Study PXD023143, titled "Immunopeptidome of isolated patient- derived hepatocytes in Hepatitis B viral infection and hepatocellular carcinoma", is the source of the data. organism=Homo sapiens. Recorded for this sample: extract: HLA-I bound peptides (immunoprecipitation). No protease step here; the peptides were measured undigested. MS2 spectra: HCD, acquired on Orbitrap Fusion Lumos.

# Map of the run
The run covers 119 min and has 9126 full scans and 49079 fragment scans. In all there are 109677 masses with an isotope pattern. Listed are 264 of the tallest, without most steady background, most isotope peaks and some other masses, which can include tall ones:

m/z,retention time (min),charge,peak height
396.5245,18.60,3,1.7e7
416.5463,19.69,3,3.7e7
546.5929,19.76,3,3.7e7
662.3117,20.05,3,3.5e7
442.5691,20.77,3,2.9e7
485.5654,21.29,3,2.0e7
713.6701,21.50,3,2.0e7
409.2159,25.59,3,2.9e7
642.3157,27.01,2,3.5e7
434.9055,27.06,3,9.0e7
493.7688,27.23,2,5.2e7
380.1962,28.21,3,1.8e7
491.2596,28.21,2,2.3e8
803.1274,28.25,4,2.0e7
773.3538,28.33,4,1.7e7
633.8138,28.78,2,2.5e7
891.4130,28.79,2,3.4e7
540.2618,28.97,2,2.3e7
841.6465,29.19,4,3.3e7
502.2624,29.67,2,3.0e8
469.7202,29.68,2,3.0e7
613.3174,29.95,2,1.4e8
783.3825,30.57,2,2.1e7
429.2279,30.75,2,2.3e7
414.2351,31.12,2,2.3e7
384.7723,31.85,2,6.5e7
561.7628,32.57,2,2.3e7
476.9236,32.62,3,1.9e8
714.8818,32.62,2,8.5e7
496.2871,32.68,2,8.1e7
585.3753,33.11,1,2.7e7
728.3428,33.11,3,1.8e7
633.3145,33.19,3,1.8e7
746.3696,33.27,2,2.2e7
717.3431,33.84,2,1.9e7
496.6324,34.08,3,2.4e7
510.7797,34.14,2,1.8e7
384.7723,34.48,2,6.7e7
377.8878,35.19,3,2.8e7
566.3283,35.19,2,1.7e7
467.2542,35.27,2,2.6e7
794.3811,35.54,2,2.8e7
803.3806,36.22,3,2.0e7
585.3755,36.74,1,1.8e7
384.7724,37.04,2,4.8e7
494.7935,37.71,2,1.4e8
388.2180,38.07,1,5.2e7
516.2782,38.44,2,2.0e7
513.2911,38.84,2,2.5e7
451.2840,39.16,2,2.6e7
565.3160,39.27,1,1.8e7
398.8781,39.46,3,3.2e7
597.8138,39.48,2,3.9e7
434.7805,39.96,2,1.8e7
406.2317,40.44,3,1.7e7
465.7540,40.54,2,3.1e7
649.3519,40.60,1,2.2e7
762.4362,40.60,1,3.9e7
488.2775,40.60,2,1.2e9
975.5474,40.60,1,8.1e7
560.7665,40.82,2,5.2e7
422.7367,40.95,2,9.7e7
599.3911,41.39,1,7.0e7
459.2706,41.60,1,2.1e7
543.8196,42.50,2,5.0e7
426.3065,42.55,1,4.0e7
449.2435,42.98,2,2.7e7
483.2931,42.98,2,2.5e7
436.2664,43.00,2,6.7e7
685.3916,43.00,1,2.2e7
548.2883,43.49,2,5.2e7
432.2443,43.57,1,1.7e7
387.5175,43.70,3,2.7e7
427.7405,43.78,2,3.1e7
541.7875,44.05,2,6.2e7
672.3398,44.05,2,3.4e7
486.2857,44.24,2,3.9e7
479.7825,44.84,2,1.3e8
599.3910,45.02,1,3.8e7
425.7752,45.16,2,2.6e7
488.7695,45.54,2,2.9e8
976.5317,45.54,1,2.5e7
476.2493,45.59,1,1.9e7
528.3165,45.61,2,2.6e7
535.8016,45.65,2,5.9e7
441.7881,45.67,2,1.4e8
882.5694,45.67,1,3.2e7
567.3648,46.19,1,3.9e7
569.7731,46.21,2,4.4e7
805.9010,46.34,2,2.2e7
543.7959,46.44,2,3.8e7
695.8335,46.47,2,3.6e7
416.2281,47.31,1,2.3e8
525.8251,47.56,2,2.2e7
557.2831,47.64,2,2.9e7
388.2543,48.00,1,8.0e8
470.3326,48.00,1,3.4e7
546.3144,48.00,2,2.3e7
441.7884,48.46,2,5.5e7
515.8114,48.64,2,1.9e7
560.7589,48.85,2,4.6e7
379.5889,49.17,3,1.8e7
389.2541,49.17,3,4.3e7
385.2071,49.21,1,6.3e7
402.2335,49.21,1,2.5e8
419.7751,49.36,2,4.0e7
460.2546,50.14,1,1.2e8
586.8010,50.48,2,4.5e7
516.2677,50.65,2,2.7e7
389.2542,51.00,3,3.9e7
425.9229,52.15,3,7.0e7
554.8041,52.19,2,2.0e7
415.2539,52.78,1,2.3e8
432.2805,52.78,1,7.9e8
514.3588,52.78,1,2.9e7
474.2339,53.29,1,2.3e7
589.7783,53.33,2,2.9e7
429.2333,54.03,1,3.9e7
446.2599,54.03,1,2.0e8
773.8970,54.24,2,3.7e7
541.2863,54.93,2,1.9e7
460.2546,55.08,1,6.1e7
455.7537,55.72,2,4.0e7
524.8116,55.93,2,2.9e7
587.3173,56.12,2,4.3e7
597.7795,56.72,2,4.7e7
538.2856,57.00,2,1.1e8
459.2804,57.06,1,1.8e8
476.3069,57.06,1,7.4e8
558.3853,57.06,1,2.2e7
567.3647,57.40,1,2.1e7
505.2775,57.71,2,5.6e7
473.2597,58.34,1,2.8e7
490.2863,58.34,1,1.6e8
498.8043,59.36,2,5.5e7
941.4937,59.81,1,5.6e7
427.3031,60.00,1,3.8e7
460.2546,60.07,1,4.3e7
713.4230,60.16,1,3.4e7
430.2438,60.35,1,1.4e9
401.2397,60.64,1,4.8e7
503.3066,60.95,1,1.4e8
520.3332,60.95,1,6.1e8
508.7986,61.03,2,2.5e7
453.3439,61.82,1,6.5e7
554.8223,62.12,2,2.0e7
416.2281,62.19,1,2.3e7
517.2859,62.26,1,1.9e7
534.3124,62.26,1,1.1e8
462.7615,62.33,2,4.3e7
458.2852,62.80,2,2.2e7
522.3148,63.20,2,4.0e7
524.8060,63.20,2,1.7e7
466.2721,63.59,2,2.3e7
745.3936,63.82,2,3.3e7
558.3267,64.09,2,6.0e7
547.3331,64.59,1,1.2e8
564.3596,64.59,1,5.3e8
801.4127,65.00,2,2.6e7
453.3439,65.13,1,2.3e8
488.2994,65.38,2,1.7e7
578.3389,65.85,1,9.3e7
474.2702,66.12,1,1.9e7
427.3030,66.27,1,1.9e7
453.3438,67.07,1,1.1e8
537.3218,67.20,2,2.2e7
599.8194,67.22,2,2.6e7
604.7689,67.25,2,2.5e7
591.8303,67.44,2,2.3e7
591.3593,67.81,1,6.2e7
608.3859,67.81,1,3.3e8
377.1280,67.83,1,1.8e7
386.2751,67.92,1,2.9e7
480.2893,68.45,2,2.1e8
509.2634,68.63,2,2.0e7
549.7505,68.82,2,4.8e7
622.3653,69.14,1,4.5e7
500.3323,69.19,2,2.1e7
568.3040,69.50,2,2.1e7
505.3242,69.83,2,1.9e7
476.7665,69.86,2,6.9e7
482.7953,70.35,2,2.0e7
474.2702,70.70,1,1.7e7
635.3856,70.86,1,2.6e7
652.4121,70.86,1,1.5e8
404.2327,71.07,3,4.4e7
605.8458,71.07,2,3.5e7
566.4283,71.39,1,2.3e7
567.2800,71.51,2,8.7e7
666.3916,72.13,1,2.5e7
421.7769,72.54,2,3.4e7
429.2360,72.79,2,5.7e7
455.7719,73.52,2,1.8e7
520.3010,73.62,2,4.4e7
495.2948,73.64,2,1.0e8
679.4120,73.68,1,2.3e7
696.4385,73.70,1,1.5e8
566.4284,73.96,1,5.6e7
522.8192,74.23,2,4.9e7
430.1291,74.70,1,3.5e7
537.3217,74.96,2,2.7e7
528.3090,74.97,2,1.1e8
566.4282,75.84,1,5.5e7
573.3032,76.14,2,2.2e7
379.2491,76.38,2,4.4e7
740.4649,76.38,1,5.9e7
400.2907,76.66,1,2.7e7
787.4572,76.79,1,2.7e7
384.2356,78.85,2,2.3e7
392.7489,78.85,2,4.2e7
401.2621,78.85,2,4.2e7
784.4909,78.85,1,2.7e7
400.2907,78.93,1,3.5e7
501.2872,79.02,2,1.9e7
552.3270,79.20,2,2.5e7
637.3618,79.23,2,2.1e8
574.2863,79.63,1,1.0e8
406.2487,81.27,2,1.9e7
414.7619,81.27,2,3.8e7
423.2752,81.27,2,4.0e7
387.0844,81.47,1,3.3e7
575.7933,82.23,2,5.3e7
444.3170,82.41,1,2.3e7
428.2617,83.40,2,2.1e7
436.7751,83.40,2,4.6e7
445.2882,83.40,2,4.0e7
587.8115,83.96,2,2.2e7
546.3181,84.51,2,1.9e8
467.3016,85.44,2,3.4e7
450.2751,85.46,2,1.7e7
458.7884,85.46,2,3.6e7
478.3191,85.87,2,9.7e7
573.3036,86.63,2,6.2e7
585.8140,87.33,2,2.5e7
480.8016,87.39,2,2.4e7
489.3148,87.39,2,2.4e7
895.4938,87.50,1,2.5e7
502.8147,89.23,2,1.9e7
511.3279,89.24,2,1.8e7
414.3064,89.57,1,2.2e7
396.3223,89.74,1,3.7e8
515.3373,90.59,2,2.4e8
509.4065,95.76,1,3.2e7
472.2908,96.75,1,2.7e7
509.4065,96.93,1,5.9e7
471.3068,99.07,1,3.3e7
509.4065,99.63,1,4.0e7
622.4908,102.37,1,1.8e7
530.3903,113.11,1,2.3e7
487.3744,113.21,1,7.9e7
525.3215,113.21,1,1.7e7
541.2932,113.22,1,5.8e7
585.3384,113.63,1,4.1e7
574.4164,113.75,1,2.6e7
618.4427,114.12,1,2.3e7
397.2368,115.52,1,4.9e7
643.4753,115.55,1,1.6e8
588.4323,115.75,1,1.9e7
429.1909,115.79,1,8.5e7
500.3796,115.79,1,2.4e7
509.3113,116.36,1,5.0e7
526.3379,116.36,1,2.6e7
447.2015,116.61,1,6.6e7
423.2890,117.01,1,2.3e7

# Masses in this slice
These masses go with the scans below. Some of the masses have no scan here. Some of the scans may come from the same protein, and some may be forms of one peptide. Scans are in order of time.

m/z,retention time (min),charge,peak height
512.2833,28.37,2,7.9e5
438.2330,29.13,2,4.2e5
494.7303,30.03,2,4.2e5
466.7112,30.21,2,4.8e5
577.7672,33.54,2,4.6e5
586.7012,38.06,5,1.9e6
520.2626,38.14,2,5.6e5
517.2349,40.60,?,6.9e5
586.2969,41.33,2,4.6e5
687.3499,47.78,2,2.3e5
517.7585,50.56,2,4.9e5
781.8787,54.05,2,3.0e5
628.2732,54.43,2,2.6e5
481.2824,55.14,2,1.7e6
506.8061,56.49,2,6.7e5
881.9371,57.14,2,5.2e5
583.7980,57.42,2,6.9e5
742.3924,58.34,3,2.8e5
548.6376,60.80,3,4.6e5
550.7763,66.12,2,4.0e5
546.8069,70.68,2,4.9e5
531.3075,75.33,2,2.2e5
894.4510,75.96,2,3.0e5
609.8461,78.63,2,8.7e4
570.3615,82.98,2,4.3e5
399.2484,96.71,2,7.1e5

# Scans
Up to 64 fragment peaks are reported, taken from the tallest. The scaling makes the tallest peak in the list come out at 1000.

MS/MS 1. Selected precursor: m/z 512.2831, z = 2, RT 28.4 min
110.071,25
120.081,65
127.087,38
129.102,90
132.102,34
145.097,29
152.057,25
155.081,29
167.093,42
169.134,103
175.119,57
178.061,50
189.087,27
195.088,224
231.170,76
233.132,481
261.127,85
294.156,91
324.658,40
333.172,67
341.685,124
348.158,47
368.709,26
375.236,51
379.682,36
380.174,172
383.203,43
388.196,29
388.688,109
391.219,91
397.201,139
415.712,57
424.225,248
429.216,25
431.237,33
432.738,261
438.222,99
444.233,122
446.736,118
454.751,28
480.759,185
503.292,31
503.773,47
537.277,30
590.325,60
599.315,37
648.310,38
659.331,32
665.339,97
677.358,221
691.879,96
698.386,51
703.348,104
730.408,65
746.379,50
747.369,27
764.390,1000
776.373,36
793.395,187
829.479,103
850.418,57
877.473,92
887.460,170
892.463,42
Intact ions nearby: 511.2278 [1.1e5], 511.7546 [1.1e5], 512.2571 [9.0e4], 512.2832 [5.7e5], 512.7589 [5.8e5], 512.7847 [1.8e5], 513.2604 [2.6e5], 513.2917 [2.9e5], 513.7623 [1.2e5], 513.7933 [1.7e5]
Sequence: GHVKDQQVL (secure, 99%)
Protein: Cyclic AMP-responsive element-binding protein 3-like protein 3 (CREB3L3, Q68CJ9)
Peak annotations: 195.088 -> b2; 793.395 -> b7; 397.201 -> b7²⁺; 446.736 -> b8²⁺; 388.688 -> b7-NH3²⁺; 829.479 -> y7; 438.222 -> b8-NH3²⁺; 665.339 -> b6; 294.156 -> b3; 231.170 -> y2; 333.172 -> b6²⁺; 730.408 -> y6; 503.773 -> p-NH3²⁺; 167.093 -> a2; 892.463 -> b8; 324.658 -> b6-NH3²⁺; 648.310 -> b6-NH3; 776.373 -> b7-NH3; 132.102 -> y1; 537.277 -> b5; 388.196 -> b7-H2O²⁺; 110.071 -> imm. H

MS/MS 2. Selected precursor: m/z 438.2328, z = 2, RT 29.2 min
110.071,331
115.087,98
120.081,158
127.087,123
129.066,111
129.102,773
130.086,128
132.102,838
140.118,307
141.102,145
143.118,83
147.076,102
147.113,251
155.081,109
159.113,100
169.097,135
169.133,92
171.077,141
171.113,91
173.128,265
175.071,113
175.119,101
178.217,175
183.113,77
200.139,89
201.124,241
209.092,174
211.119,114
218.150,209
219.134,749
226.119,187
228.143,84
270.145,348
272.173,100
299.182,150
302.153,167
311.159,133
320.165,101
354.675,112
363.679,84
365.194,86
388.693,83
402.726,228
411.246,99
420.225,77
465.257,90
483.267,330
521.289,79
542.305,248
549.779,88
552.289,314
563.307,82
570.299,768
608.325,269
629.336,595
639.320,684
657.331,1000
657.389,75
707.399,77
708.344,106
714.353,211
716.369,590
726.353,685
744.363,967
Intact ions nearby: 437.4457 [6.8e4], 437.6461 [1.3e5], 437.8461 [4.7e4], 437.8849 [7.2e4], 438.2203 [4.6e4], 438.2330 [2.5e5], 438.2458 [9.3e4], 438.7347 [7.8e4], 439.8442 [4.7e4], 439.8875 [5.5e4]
Sequence: ARAPSSSSL (probable, 95%)
Protein: DnaJ homolog subfamily C member 21 (DNAJC21, Q5F1R6)
Peak annotations: 657.331 -> b7; 744.363 -> b8; 132.102 -> y1; 570.299 -> b6; 219.134 -> y2; 726.353 -> b8-H2O; 639.320 -> b7-H2O; 629.336 -> a7; 716.369 -> a8; 483.267 -> b5; 552.289 -> b6-H2O; 542.305 -> a6; 201.124 -> y2-H2O; 299.182 -> b3; 141.102 -> int(AP-CO); 169.097 -> int(AP); 211.119 -> b2-NH3; 175.071 -> int(SS); 147.076 -> int(SS-CO); 320.165 -> b7-H2O²⁺; 465.257 -> b5-H2O; 228.143 -> b2; 363.679 -> b8-H2O²⁺

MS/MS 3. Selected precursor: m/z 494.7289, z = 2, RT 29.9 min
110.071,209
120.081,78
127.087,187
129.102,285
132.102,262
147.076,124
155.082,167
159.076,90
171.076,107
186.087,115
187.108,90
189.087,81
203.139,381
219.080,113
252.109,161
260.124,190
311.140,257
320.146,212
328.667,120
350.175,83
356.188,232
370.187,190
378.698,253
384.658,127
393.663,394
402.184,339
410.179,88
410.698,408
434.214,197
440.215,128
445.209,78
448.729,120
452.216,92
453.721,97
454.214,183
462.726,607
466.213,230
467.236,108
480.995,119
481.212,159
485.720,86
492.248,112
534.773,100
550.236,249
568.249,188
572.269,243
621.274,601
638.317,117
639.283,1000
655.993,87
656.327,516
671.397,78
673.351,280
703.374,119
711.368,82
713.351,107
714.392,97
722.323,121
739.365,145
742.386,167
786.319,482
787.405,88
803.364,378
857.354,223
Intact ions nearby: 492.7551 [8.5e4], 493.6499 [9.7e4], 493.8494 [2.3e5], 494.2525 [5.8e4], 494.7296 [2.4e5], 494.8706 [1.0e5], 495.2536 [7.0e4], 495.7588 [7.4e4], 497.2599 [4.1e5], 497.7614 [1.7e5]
Sequence: NHSAASAM[+15.9949]AL (secure, 99%)
Protein: Muscleblind-like protein 3 (MBNL3, Q9NUK0)
Peak annotations: 639.283 -> b7; 621.274 -> b7-H2O; 786.319 -> b8; 393.663 -> b8²⁺; 203.139 -> y2; 673.351 -> y8-CH4SO; 132.102 -> y1; 550.236 -> b6-H2O; 857.354 -> b9; 320.146 -> b7²⁺; 110.071 -> imm. H; 568.249 -> b6; 252.109 -> b2; 481.212 -> b5; 384.658 -> b8-H2O²⁺; 722.323 -> b8-CH4SO; 410.179 -> b4; 485.720 -> p-H2O²⁺; 350.175 -> y3

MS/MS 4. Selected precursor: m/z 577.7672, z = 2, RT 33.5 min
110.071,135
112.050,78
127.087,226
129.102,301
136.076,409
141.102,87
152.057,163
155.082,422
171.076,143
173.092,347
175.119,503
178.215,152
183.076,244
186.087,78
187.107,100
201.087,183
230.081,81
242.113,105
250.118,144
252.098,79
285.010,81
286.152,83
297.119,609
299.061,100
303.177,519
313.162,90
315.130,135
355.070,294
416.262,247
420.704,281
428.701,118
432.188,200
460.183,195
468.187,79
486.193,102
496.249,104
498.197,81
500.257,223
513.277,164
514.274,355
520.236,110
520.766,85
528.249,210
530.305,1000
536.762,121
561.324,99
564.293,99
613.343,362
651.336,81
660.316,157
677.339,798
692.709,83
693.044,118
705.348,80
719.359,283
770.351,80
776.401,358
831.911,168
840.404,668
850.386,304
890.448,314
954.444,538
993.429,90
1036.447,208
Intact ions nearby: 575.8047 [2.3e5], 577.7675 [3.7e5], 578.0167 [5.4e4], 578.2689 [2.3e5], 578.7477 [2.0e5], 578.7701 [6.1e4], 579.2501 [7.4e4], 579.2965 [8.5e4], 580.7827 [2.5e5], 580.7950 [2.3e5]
Sequence: EANYM[+15.9949]NLQR (secure, 99%)
Protein: Complement C3 (C3, P01024)
Peak annotations: 530.305 -> y4; 677.339 -> y5; 840.404 -> y6; 297.119 -> b3-H2O; 954.444 -> y7; 303.177 -> y2; 175.119 -> y1; 136.076 -> imm. Y; 613.343 -> y5-CH4SO; 776.401 -> y6-CH4SO; 173.092 -> a2; 890.448 -> y7-CH4SO; 420.704 -> y6²⁺; 416.262 -> y3; 183.076 -> b2-H2O; 460.183 -> b4-H2O; 201.087 -> b2; 513.277 -> y4-NH3; 660.316 -> y5-NH3; 315.130 -> b3; 286.152 -> y2-NH3; 186.087 -> int(AN)

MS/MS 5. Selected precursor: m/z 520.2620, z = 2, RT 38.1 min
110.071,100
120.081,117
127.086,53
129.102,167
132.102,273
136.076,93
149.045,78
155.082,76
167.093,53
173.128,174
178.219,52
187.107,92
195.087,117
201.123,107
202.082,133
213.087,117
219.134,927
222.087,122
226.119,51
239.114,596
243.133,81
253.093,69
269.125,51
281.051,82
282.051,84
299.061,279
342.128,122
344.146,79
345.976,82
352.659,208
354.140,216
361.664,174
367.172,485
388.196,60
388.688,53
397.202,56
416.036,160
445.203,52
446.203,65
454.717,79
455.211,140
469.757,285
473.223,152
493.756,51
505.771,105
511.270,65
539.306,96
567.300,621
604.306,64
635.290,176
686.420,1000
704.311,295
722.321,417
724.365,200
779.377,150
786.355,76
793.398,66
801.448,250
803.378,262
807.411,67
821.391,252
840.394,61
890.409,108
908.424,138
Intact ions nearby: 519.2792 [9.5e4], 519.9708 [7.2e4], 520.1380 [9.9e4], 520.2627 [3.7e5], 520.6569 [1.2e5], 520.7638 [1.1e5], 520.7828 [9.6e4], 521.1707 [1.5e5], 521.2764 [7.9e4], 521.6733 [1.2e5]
Sequence: THQPGNSVSL (secure, 99%)
Protein: Reelin (RELN, P78509)
Peak annotations: 219.134 -> y2; 239.114 -> b2; 367.172 -> b3; 722.321 -> b7; 704.311 -> b7-H2O; 132.102 -> y1; 803.378 -> b8-H2O; 821.391 -> b8; 352.659 -> b7-H2O²⁺; 635.290 -> b6; 361.664 -> b7²⁺; 908.424 -> b9; 202.082 -> int(NS); 890.409 -> b9-H2O; 201.123 -> y2-H2O; 110.071 -> imm. H; 187.107 -> int(SV); 454.717 -> b9²⁺; 155.082 -> int(PG); 793.398 -> a8; 446.203 -> b9-NH3²⁺; 127.086 -> int(PG-CO); 269.125 -> int(PGN); 226.119 -> int(QP)

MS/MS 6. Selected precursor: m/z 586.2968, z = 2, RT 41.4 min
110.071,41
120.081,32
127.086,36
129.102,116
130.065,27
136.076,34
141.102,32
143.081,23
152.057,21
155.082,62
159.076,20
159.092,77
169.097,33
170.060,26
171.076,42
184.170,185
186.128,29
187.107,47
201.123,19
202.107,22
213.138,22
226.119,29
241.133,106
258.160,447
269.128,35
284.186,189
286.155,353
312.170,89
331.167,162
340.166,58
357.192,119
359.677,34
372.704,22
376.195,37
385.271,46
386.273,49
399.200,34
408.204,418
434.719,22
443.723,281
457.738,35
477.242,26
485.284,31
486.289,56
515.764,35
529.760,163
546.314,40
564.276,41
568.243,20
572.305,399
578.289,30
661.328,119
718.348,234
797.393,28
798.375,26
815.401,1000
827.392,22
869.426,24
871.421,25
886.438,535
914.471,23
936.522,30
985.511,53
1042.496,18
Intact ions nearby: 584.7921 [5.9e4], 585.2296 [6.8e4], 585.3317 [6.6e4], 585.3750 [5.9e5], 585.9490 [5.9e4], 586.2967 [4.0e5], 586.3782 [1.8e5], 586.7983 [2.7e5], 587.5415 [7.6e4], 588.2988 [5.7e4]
Sequence: WVAPGPSTGSGR (secure, 99%)
Protein: Cyclic AMP-responsive element-binding protein 3-like protein 3 (CREB3L3, Q68CJ9)
Peak annotations: 815.401 -> y9; 886.438 -> y10; 258.160 -> a2; 408.204 -> y9²⁺; 286.155 -> b2; 443.723 -> y10²⁺; 718.348 -> y8; 331.167 -> y7²⁺; 357.192 -> b3; 661.328 -> y7; 159.092 -> imm. W; 155.082 -> int(PG); 985.511 -> y11; 564.276 -> y6; 376.195 -> y4; 127.086 -> int(PG-CO); 359.677 -> y8²⁺; 399.200 -> y9-H2O²⁺; 169.097 -> int(AP); 141.102 -> int(AP-CO); 226.119 -> int(APG); 797.393 -> y9-H2O; 798.375 -> y9-NH3; 477.242 -> y5; 434.719 -> y10-H2O²⁺; 159.076 -> int(TG)

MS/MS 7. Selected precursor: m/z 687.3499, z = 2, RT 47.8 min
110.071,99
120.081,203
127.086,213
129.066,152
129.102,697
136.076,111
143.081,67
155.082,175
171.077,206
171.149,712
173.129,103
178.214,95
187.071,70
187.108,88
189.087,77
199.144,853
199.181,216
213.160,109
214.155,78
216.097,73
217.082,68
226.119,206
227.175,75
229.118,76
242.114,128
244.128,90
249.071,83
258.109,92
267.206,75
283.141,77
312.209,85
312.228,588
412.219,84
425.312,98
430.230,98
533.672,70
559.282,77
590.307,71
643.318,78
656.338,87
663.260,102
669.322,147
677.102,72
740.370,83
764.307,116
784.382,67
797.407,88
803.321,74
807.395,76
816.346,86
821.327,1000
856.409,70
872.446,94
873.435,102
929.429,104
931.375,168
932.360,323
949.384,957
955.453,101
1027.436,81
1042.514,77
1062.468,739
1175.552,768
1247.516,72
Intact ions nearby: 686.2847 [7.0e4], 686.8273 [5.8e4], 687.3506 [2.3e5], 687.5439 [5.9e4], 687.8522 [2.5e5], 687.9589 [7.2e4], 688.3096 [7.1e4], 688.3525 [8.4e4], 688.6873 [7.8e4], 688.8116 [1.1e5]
Sequence: VVLLQGTREEDD (secure, 99%)
Protein: Annexin A6 (ANXA6, P08133)
Peak annotations: 821.327 -> y7; 949.384 -> y8; 199.144 -> b2; 1175.552 -> y10; 1062.468 -> y9; 171.149 -> a2; 312.228 -> b3; 932.360 -> y8-NH3; 199.181 -> int(LL-CO); 931.375 -> y8-H2O; 764.307 -> y6; 213.160 -> int(VL); 663.260 -> y5; 425.312 -> b4; 249.071 -> y2; 227.175 -> int(LL); 803.321 -> y7-H2O

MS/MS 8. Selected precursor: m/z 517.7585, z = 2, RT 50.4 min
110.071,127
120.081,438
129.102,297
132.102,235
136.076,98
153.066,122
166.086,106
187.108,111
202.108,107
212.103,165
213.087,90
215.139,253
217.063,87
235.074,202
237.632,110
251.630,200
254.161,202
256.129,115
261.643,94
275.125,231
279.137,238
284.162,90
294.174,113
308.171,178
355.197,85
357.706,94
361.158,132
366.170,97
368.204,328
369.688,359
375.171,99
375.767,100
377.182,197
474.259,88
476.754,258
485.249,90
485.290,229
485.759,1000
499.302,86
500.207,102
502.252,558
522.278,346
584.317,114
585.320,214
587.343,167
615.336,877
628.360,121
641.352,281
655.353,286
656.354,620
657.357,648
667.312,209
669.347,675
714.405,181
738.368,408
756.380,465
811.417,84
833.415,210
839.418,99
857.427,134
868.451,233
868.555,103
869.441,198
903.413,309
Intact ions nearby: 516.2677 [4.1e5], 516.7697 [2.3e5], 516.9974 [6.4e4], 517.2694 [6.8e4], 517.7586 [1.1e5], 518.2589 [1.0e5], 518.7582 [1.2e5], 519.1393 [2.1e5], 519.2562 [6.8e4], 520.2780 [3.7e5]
Sequence: RPNPGFSM[+15.9949]L (secure, 99%)
Protein: Adipocyte plasma membrane-associated protein (APMAP, Q9HDC9)
Peak annotations: 485.759 -> p-CH4SO²⁺; 669.347 -> b6; 756.380 -> b7; 120.081 -> imm. F; 738.368 -> b7-H2O; 369.688 -> b7-H2O²⁺; 522.278 -> b5; 368.204 -> b3; 903.413 -> b8; 641.352 -> a6; 215.139 -> y2-CH4SO; 279.137 -> y2; 132.102 -> y1; 667.312 -> y6; 254.161 -> b2; 839.418 -> b8-CH4SO; 366.170 -> y3; 261.643 -> b5²⁺

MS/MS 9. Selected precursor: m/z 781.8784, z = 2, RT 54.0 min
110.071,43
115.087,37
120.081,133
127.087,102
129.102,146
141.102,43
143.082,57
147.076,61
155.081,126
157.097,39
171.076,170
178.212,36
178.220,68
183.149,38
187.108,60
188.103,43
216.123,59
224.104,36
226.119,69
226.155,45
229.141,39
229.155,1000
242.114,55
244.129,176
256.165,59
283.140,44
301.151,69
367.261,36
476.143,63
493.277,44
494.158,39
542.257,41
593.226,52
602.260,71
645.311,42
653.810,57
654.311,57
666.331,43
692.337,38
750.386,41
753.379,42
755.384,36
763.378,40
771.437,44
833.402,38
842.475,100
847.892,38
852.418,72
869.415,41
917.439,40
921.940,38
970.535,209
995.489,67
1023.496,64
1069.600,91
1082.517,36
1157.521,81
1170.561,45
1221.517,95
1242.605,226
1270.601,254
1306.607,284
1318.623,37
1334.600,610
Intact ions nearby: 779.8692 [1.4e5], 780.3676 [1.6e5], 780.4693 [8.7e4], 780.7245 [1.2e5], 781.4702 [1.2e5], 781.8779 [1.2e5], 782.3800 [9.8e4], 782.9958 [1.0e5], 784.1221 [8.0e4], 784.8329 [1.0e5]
Sequence: SGSDM[+15.9949]VQAERSGIPI (secure, 99%)
Protein: Complement C3 (C3, P01024)
Peak annotations: 229.155 -> y2; 1334.600 -> b13; 1306.607 -> a13; 1270.601 -> b13-CH4SO; 970.535 -> y9; 842.475 -> y8; 1221.517 -> b12; 1069.600 -> y10; 1157.521 -> b12-CH4SO; 602.260 -> b12-H2O²⁺; 476.143 -> b5-H2O; 593.226 -> b6; 771.437 -> y7; 666.331 -> y12²⁺; 494.158 -> b5

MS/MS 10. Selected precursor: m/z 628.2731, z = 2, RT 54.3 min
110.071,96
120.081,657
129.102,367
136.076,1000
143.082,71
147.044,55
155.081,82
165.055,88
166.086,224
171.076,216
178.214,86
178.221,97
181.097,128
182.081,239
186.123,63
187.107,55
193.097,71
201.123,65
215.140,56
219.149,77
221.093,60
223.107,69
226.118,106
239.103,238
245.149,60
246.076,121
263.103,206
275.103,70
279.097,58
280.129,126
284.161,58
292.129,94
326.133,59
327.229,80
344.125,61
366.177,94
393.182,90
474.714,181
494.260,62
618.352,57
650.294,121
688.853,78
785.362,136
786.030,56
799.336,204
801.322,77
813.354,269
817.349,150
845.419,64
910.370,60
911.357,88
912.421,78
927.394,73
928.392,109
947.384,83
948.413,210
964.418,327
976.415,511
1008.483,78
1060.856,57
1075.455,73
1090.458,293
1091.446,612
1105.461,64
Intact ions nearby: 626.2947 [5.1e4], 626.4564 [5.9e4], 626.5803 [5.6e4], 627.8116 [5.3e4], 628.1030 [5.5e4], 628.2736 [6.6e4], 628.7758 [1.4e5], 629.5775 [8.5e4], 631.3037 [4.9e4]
Sequence: YQSRDYYNF (secure, 99%)
Protein: Androgen receptor (AR, P10275)
Peak annotations: 136.076 -> imm. Y; 120.081 -> imm. F; 976.415 -> b7; 964.418 -> y7; 1090.458 -> b8; 813.354 -> b6; 166.086 -> y1; 263.103 -> y2-NH3; 785.362 -> a6; 280.129 -> y2; 650.294 -> b5; 292.129 -> b2; 947.384 -> y7-NH3; 1075.455 -> y8-NH3; 275.103 -> b2-NH3; 279.097 -> int(DY)

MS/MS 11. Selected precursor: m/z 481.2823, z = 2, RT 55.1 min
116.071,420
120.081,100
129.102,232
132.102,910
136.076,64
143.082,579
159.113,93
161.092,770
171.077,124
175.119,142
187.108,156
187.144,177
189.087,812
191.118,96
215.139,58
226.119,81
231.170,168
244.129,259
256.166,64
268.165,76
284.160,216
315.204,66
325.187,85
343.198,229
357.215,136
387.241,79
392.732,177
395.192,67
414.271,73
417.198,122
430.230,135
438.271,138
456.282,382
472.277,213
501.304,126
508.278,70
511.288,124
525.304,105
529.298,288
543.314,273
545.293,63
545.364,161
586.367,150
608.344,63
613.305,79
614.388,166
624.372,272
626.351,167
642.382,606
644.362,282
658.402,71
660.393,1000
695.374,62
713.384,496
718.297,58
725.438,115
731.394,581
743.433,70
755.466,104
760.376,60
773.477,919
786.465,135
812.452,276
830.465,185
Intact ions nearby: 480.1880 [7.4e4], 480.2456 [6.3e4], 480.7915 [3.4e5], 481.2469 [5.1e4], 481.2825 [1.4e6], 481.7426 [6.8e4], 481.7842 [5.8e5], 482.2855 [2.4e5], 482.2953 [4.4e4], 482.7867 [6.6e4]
Sequence: STIDKVSVL (secure, 99%)
Protein: Prolyl 4-hydroxylase subunit alpha-1 (P4HA1, P13674)
Peak annotations: 660.393 -> y6; 773.477 -> y7; 132.102 -> y1; 189.087 -> b2; 161.092 -> a2; 642.382 -> y6-H2O; 731.394 -> b7; 713.384 -> b7-H2O; 456.282 -> int(IDKV); 644.362 -> b6; 812.452 -> b8-H2O; 244.129 -> int(DK); 343.198 -> int(DKV); 284.160 -> b3-H2O; 472.277 -> p-H2O²⁺; 830.465 -> b8; 187.144 -> int(TI-CO); 231.170 -> y2; 626.351 -> b6-H2O; 545.364 -> y5; 187.108 -> int(VS); 357.215 -> int(IDK); 430.230 -> int(DKVS); 171.077 -> b2-H2O; 417.198 -> b4; 755.466 -> y7-H2O; 159.113 -> int(VS-CO); 387.241 -> y7²⁺; 414.271 -> int(KVSV); 315.204 -> int(KVS); 545.293 -> b5; 215.139 -> int(TI)

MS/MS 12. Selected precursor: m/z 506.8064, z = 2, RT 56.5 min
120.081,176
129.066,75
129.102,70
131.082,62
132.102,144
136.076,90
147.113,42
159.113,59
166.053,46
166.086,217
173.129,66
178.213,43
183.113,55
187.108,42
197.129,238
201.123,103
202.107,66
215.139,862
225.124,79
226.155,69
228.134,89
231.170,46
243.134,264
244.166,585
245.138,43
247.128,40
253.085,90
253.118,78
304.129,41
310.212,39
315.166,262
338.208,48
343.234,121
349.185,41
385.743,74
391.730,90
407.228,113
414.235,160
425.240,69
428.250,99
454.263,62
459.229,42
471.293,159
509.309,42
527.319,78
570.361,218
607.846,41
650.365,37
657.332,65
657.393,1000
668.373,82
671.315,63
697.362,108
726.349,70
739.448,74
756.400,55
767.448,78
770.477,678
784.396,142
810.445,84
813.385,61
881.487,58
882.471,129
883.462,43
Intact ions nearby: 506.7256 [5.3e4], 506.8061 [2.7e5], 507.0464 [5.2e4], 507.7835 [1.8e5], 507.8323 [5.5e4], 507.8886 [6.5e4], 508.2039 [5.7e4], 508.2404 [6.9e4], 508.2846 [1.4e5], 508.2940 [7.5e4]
Sequence: EIISVQVPK (secure, 99%)
Protein: Androgen receptor (AR, P10275)
Peak annotations: 657.393 -> y6; 215.139 -> a2; 770.477 -> y7; 244.166 -> y2; 243.134 -> b2; 315.166 -> int(SVQ); 197.129 -> int(VP); 570.361 -> y5; 414.235 -> int(SVQV); 471.293 -> y4; 343.234 -> y3; 201.123 -> int(IS); 428.250 -> int(ISVQ); 228.134 -> int(VQ); 225.124 -> b2-H2O; 385.743 -> y7²⁺; 129.102 -> y1-H2O; 226.155 -> y2-H2O; 425.240 -> b4-H2O; 173.129 -> int(IS-CO); 454.263 -> y4-NH3; 159.113 -> int(SV-CO); 183.113 -> int(IS-H2O); 338.208 -> b3-H2O; 187.108 -> int(SV); 147.113 -> y1

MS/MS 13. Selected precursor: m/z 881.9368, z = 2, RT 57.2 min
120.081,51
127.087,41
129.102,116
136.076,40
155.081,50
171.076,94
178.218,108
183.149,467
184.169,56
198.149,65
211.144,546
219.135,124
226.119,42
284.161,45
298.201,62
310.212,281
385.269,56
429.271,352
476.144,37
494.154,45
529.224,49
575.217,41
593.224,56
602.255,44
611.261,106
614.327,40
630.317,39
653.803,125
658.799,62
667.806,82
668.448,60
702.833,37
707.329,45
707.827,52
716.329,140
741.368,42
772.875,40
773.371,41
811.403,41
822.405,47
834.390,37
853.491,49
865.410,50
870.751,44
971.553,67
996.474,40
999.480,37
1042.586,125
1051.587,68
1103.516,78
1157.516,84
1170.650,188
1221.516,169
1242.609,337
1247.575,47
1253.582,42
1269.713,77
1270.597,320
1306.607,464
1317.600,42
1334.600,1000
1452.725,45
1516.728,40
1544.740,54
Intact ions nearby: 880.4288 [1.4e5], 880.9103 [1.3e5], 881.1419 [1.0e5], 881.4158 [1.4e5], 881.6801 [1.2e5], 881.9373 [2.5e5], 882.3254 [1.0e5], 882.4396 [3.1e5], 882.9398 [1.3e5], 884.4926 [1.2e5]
Compared with scan 9, this peptide measures about 200.12 Da heavier. The peaks in common include that scan's b5, b6, b12 and b13. Shifted by that mass: that scan's y2 to 429.271 (y4 here), y7 to 971.553 (y9 here), y8 to 1042.586 (y10 here), y9 to 1170.650 (y11 here), y10 to 1269.713 (y12 here).
Sequence: SGSDM[+15.9949]VQAERSGIPIVT (secure, 99%)
Protein: Complement C3 (C3, P01024)
Peak annotations: 1334.600 -> b13; 211.144 -> int(IP); 183.149 -> int(IP-CO); 1306.607 -> a13; 429.271 -> y4; 1270.597 -> b13-CH4SO; 310.212 -> int(PIV); 1170.650 -> y11; 1221.516 -> b12; 716.329 -> b14²⁺; 1042.586 -> y10; 219.135 -> y2; 611.261 -> b12²⁺; 1157.516 -> b12-CH4SO; 667.806 -> b13²⁺; 1269.713 -> y12; 971.553 -> y9; 658.799 -> b13-H2O²⁺; 593.224 -> b6; 1544.740 -> b15; 707.827 -> b14-H2O²⁺ M+1; 529.224 -> b6-CH4SO; 822.405 -> b16²⁺; 494.154 -> b5; 707.329 -> b14-H2O²⁺; 602.255 -> b12-H2O²⁺; 773.371 -> b15²⁺ M+1; 575.217 -> b6-H2O; 772.875 -> b15²⁺; 476.144 -> b5-H2O

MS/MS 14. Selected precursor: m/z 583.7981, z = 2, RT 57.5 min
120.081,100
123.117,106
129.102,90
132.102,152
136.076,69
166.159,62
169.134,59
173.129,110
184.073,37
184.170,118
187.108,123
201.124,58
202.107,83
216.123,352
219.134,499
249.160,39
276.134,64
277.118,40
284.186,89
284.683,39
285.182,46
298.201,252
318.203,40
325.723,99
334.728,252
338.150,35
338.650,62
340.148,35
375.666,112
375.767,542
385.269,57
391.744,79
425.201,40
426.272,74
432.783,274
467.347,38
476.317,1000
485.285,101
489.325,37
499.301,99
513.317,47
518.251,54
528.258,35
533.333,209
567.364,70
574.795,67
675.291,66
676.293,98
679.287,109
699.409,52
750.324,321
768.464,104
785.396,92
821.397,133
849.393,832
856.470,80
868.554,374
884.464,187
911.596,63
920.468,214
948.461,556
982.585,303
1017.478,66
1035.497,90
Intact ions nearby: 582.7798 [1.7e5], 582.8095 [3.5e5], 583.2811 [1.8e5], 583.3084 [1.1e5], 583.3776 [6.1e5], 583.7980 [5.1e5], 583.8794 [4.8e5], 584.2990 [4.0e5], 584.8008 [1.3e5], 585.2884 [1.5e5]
Sequence: RPYM[+15.9949]DAVVSL (secure, 99%)
Protein: Phosphatidylinositol 4-kinase alpha (PI4KA, P42356)
Peak annotations: 849.393 -> b7; 948.461 -> b8; 219.134 -> y2; 750.324 -> b6; 920.468 -> a8; 884.464 -> b8-CH4SO; 132.102 -> y1; 821.397 -> a7; 375.666 -> b6²⁺; 679.287 -> b5; 785.396 -> b7-CH4SO; 1035.497 -> b9; 136.076 -> imm. Y; 574.795 -> p-H2O²⁺; 1017.478 -> b9-H2O; 201.124 -> y2-H2O; 518.251 -> b9²⁺; 425.201 -> b7²⁺; 318.203 -> y3; 340.148 -> b5²⁺

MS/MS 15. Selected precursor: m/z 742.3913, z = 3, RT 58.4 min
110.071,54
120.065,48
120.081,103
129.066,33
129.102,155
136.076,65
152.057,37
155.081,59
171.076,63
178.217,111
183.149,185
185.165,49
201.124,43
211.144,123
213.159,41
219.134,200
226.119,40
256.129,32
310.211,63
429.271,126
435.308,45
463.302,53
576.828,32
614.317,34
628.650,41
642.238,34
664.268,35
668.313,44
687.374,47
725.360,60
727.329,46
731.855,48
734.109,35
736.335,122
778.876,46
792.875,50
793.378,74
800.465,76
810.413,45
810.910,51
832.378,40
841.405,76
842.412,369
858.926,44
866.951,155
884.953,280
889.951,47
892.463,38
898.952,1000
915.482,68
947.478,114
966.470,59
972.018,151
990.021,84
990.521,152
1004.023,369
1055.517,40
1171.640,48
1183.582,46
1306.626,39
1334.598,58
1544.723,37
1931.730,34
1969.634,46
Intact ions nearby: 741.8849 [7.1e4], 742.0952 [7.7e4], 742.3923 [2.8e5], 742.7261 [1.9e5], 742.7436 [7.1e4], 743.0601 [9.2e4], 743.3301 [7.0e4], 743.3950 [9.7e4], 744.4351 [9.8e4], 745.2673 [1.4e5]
Against scan 13, the neutral mass is about 462.29 Da heavier. Recurring here: scan 13's y2 and y4. Moved by the same mass, divided by the ion's charge: scan 13's b6 to 1055.517 (b10 here), b12²⁺ to 842.412 (b16²⁺ here), b13²⁺ to 898.952 (b17²⁺ here), b14²⁺ to 947.478 (b18²⁺ here), b15²⁺ to 1004.023 (b19²⁺ here).
Sequence: VILHSGSDM[+15.9949]VQAERSGIPIVT (probable, 90%)
Protein: Complement C3 (C3, P01024)
Peak annotations: 898.952 -> b17²⁺; 842.412 -> b16²⁺; 1004.023 -> b19²⁺; 219.134 -> y2; 183.149 -> int(IP-CO); 429.271 -> y4; 211.144 -> int(IP); 947.478 -> b18²⁺; 310.211 -> int(PIV); 110.071 -> imm. H; 463.302 -> b4; 185.165 -> a2; 120.065 -> y1; 889.951 -> b17-H2O²⁺; 1183.582 -> b11; 435.308 -> a4; 201.124 -> y2-H2O; 213.159 -> b2; 1055.517 -> b10; 576.828 -> y11-H2O²⁺

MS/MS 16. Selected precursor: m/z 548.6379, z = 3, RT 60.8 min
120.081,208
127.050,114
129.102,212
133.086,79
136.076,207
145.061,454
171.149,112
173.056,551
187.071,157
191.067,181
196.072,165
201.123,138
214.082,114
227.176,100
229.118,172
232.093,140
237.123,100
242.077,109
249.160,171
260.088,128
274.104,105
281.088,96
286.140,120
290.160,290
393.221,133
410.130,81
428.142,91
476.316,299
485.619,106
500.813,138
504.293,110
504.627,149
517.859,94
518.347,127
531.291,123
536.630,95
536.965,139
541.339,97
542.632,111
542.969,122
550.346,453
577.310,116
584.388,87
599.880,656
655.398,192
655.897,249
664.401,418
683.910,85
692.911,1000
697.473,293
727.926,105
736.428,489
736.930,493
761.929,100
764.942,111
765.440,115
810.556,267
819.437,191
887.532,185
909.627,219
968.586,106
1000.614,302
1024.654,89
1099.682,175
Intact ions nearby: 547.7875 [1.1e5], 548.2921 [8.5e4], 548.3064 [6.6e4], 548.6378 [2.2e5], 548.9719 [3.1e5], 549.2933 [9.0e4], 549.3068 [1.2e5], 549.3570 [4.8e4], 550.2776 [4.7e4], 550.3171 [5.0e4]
Sequence: DGSGEVVLSRKVLLDG (secure, 99%)
Protein: Complement C3 (C3, P01024)
Peak annotations: 692.911 -> y13²⁺; 599.880 -> y11²⁺; 173.056 -> b2; 736.930 -> y14²⁺ M+1; 736.428 -> y14²⁺; 145.061 -> a2; 550.346 -> y10²⁺; 664.401 -> y12²⁺; 1000.614 -> y9; 655.897 -> y12-H2O²⁺ M+1; 655.398 -> y12-H2O²⁺; 887.532 -> y8; 191.067 -> y2; 1099.682 -> y10; 229.118 -> int(EV); 187.071 -> int(GE); 232.093 -> a3; 201.123 -> int(LS); 500.813 -> y9²⁺; 260.088 -> b3; 542.969 -> p-H2O³⁺ M+1; 286.140 -> y3-H2O; 765.440 -> y15²⁺ M+1; 764.942 -> y15²⁺; 542.632 -> p-H2O³⁺; 242.077 -> b3-H2O; 274.104 -> int(SGE); 227.176 -> int(LL); 541.339 -> y10-H2O²⁺; 428.142 -> b5-H2O; 683.910 -> y13-H2O²⁺

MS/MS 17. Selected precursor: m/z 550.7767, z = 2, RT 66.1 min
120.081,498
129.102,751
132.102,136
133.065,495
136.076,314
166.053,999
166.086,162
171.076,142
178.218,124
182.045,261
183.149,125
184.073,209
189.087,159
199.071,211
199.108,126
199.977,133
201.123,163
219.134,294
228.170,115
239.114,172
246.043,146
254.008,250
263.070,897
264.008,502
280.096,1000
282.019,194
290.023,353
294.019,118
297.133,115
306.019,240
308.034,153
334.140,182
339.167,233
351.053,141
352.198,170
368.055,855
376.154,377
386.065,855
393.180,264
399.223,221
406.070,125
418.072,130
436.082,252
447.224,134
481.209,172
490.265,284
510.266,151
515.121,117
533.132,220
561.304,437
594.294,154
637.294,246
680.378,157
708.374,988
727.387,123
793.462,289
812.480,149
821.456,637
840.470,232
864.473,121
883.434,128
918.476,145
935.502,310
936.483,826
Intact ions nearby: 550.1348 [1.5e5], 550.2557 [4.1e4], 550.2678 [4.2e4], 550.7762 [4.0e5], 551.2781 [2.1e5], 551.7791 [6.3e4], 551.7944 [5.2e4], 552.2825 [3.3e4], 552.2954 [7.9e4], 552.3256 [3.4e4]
Sequence: KVFDAFLNM[+15.9949] (secure, 99%)
Protein: Phosphatidylinositol 4-kinase alpha (PI4KA, P42356)
Peak annotations: 280.096 -> y2; 166.053 -> y1; 708.374 -> b6; 263.070 -> y2-NH3; 821.456 -> b7; 120.081 -> imm. F; 561.304 -> b5; 376.154 -> y3-NH3; 935.502 -> b8; 793.462 -> a7; 490.265 -> b4; 393.180 -> y3; 334.140 -> int(FDA); 481.209 -> int(FDAF); 680.378 -> a6; 918.476 -> b8-NH3; 447.224 -> int(DAFL); 228.170 -> b2

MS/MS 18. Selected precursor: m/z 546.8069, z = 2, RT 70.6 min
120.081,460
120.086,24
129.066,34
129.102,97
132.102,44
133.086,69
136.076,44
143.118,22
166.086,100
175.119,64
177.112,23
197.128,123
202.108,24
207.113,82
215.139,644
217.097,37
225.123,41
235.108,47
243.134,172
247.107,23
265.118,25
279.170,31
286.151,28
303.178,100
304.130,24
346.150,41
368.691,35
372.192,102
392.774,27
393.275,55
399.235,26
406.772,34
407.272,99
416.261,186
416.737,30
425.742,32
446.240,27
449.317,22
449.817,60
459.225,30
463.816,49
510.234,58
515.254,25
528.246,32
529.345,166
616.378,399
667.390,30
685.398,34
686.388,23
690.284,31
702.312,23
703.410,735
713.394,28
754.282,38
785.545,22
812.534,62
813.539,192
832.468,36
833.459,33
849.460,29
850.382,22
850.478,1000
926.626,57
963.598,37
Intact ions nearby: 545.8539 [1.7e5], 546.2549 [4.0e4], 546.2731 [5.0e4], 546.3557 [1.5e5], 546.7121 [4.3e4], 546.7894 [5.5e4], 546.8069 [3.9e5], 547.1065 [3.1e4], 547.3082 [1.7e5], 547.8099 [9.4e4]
Sequence: EIFSSLLQR (secure, 99%)
Protein: Phosphatidylinositol 4-kinase alpha (PI4KA, P42356) (or a close relative)
Peak annotations: 850.478 -> y7; 703.410 -> y6; 215.139 -> a2; 120.081 -> imm. F; 616.378 -> y5; 416.261 -> y3; 243.134 -> b2; 529.345 -> y4; 372.192 -> b3-H2O; 303.178 -> y2; 207.113 -> int(FS-CO); 175.119 -> y1; 235.108 -> int(FS); 225.123 -> b2-H2O; 217.097 -> int(FS-H2O); 832.468 -> y7-H2O; 685.398 -> y6-H2O; 833.459 -> y7-NH3; 425.742 -> y7²⁺; 459.225 -> b4-H2O; 416.737 -> y7-H2O²⁺; 286.151 -> y2-NH3; 399.235 -> y3-NH3; 686.388 -> y6-NH3

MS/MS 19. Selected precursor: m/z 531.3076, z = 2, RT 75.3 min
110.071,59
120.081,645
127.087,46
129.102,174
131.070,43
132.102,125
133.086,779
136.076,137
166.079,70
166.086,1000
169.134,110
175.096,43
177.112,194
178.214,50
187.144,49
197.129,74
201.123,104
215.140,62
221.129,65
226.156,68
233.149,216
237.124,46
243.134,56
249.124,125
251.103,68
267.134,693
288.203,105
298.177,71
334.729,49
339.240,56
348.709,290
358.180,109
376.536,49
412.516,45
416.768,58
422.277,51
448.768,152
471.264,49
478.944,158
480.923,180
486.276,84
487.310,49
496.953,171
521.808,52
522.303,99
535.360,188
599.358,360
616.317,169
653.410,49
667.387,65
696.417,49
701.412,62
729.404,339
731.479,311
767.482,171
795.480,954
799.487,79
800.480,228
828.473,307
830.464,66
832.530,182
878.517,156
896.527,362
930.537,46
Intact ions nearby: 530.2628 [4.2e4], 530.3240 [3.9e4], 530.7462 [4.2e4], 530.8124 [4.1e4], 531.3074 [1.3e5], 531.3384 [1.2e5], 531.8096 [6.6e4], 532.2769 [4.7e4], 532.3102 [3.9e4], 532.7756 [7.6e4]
Sequence: KPIM[+15.9949]LPVTF (secure, 99%)
Protein: Unconventional myosin-VIIa (MYO7A, Q13402)
Peak annotations: 166.086 -> y1; 795.480 -> b7; 267.134 -> y2; 120.081 -> imm. F; 896.527 -> b8; 599.358 -> b5; 731.479 -> b7-CH4SO; 348.709 -> b6²⁺; 535.360 -> b5-CH4SO; 832.530 -> b8-CH4SO; 767.482 -> a7; 878.517 -> b8-H2O; 448.768 -> b8²⁺; 249.124 -> y2-H2O; 169.134 -> int(PV-CO); 358.180 -> int(PIM[+15.9949]); 201.123 -> int(VT); 522.303 -> p-H2O²⁺; 486.276 -> b4; 197.129 -> int(PV); 298.177 -> int(PVT); 226.156 -> b2; 667.387 -> int(PIM[+15.9949]LPV); 339.240 -> b3; 422.277 -> b4-CH4SO; 471.264 -> int(PIM[+15.9949]L); 696.417 -> b6

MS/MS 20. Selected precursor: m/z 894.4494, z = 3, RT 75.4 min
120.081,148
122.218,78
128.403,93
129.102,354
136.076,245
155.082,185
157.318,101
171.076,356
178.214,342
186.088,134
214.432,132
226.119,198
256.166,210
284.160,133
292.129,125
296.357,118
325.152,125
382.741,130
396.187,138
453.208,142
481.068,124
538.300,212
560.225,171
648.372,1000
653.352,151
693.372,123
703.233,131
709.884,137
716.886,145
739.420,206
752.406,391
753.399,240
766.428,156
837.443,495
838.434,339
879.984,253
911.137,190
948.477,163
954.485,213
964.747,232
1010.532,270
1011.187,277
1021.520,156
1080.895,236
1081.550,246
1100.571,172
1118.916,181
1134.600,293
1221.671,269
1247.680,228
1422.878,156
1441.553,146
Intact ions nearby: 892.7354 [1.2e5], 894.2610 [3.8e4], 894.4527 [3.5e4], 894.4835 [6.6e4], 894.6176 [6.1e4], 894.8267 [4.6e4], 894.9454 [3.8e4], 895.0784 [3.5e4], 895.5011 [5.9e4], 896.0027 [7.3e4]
Sequence: none found

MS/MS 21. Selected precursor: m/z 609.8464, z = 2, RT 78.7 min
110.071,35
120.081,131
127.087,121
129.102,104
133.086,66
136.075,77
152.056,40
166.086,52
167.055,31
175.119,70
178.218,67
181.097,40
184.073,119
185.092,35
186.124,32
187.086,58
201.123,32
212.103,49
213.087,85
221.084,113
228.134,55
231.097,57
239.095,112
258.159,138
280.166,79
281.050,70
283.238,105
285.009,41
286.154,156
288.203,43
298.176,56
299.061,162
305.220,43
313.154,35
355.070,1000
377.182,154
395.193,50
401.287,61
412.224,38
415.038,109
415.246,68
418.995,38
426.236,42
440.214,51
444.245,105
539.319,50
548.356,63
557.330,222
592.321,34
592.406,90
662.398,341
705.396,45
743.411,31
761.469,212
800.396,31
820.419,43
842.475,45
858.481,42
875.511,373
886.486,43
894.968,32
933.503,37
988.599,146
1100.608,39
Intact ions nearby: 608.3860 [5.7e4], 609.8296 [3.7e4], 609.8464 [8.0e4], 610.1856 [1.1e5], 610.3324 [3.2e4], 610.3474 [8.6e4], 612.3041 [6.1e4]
Sequence: ETLNVNFLLR (secure, 99%)
Protein: Complement C3 (C3, P01024)
Peak annotations: 875.511 -> y7; 662.398 -> y5; 761.469 -> y6; 988.599 -> y8; 120.081 -> imm. F; 213.087 -> b2-H2O; 175.119 -> y1; 548.356 -> y4; 401.287 -> y3; 231.097 -> b2; 440.214 -> b4-H2O; 288.203 -> y2; 858.481 -> y7-NH3; 800.396 -> b7-H2O

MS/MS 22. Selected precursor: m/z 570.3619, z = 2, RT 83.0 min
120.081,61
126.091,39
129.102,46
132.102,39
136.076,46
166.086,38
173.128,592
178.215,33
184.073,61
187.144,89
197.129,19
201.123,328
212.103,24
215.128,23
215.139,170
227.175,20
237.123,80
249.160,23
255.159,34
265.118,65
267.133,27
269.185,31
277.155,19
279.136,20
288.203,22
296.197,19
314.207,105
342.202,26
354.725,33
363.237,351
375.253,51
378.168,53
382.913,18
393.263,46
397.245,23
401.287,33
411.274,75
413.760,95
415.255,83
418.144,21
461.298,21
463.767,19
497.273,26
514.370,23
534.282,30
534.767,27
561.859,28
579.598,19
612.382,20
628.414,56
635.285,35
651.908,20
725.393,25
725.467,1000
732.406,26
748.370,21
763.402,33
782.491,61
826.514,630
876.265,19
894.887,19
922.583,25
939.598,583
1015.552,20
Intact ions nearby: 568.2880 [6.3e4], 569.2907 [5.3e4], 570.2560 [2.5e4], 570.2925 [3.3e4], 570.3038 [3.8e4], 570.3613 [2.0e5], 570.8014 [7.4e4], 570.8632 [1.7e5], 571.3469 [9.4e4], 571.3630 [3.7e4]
Sequence: SIITPNILRL (secure, 99%)
Protein: Complement C3 (C3, P01024)
Peak annotations: 725.467 -> y6; 826.514 -> y7; 173.128 -> a2; 939.598 -> y8; 363.237 -> y6²⁺; 201.123 -> b2; 215.139 -> int(IT); 314.207 -> b3; 413.760 -> y7²⁺; 187.144 -> int(IT-CO); 415.255 -> b4; 628.414 -> y5; 132.102 -> y1; 401.287 -> y3; 354.725 -> y6-NH3²⁺; 212.103 -> int(PN); 397.245 -> b4-H2O; 514.370 -> y4; 288.203 -> y2; 461.298 -> y8-H2O²⁺; 227.175 -> int(II); 197.129 -> int(IT-H2O); 296.197 -> b3-H2O

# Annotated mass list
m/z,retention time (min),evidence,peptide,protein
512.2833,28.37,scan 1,GHVKDQQVL,CREB3L3
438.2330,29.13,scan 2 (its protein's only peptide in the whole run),ARAPSSSSL,DNAJC21 (rests on one peptide)
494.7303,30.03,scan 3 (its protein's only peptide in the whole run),NHSAASAM[+15.9949]AL,MBNL3 (rests on one peptide)
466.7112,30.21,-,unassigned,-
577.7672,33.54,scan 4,EANYM[+15.9949]NLQR,C3
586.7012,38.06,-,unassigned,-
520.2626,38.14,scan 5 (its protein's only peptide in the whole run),THQPGNSVSL,RELN (rests on one peptide)
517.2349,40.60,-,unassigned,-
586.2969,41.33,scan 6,WVAPGPSTGSGR,CREB3L3
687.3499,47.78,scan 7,VVLLQGTREEDD,ANXA6
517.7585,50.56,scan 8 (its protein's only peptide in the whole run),RPNPGFSM[+15.9949]L,APMAP (rests on one peptide)
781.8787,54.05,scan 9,SGSDM[+15.9949]VQAERSGIPI,C3
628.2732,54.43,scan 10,YQSRDYYNF,AR
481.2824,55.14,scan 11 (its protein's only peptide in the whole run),STIDKVSVL,P4HA1 (rests on one peptide)
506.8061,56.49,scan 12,EIISVQVPK,AR
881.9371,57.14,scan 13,SGSDM[+15.9949]VQAERSGIPIVT,C3
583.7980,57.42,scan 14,RPYM[+15.9949]DAVVSL,PI4KA
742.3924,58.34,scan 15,VILHSGSDM[+15.9949]VQAERSGIPIVT,C3
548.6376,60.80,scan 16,DGSGEVVLSRKVLLDG,C3
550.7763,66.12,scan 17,KVFDAFLNM[+15.9949],PI4KA
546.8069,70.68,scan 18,EIFSSLLQR,PI4KA (or a close relative)
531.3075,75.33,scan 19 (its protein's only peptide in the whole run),KPIM[+15.9949]LPVTF,MYO7A (rests on one peptide)
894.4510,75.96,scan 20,unassigned,-
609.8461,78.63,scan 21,ETLNVNFLLR,C3
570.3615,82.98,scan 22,SIITPNILRL,C3
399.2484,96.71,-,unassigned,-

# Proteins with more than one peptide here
- Scans 1 and 6: 2 peptides of Cyclic AMP-responsive element-binding protein 3-like protein 3 (CREB3L3, Q68CJ9). These scans cover residues 47-55 and 440-451 of its 461 residues.
- Scans 4, 9, 13, 15, 16, 21 and 22: 7 peptides of Complement C3 (C3, P01024). These scans cover residues 27-36, 295-310, 330-350, 469-478 and 1177-1185 of its 1663 residues.
- Scans 10 and 12: 2 peptides of Androgen receptor (AR, P10275). These scans cover residues 359-367 and 898-906 of its 920 residues.
- Scans 14, 17 and 18: 3 peptides of Phosphatidylinositol 4-kinase alpha (PI4KA, P42356). These scans cover residues 942-950, 1318-1326 and 2028-2037 of its 2102 residues. 1 of the peptides could also come from a close relative.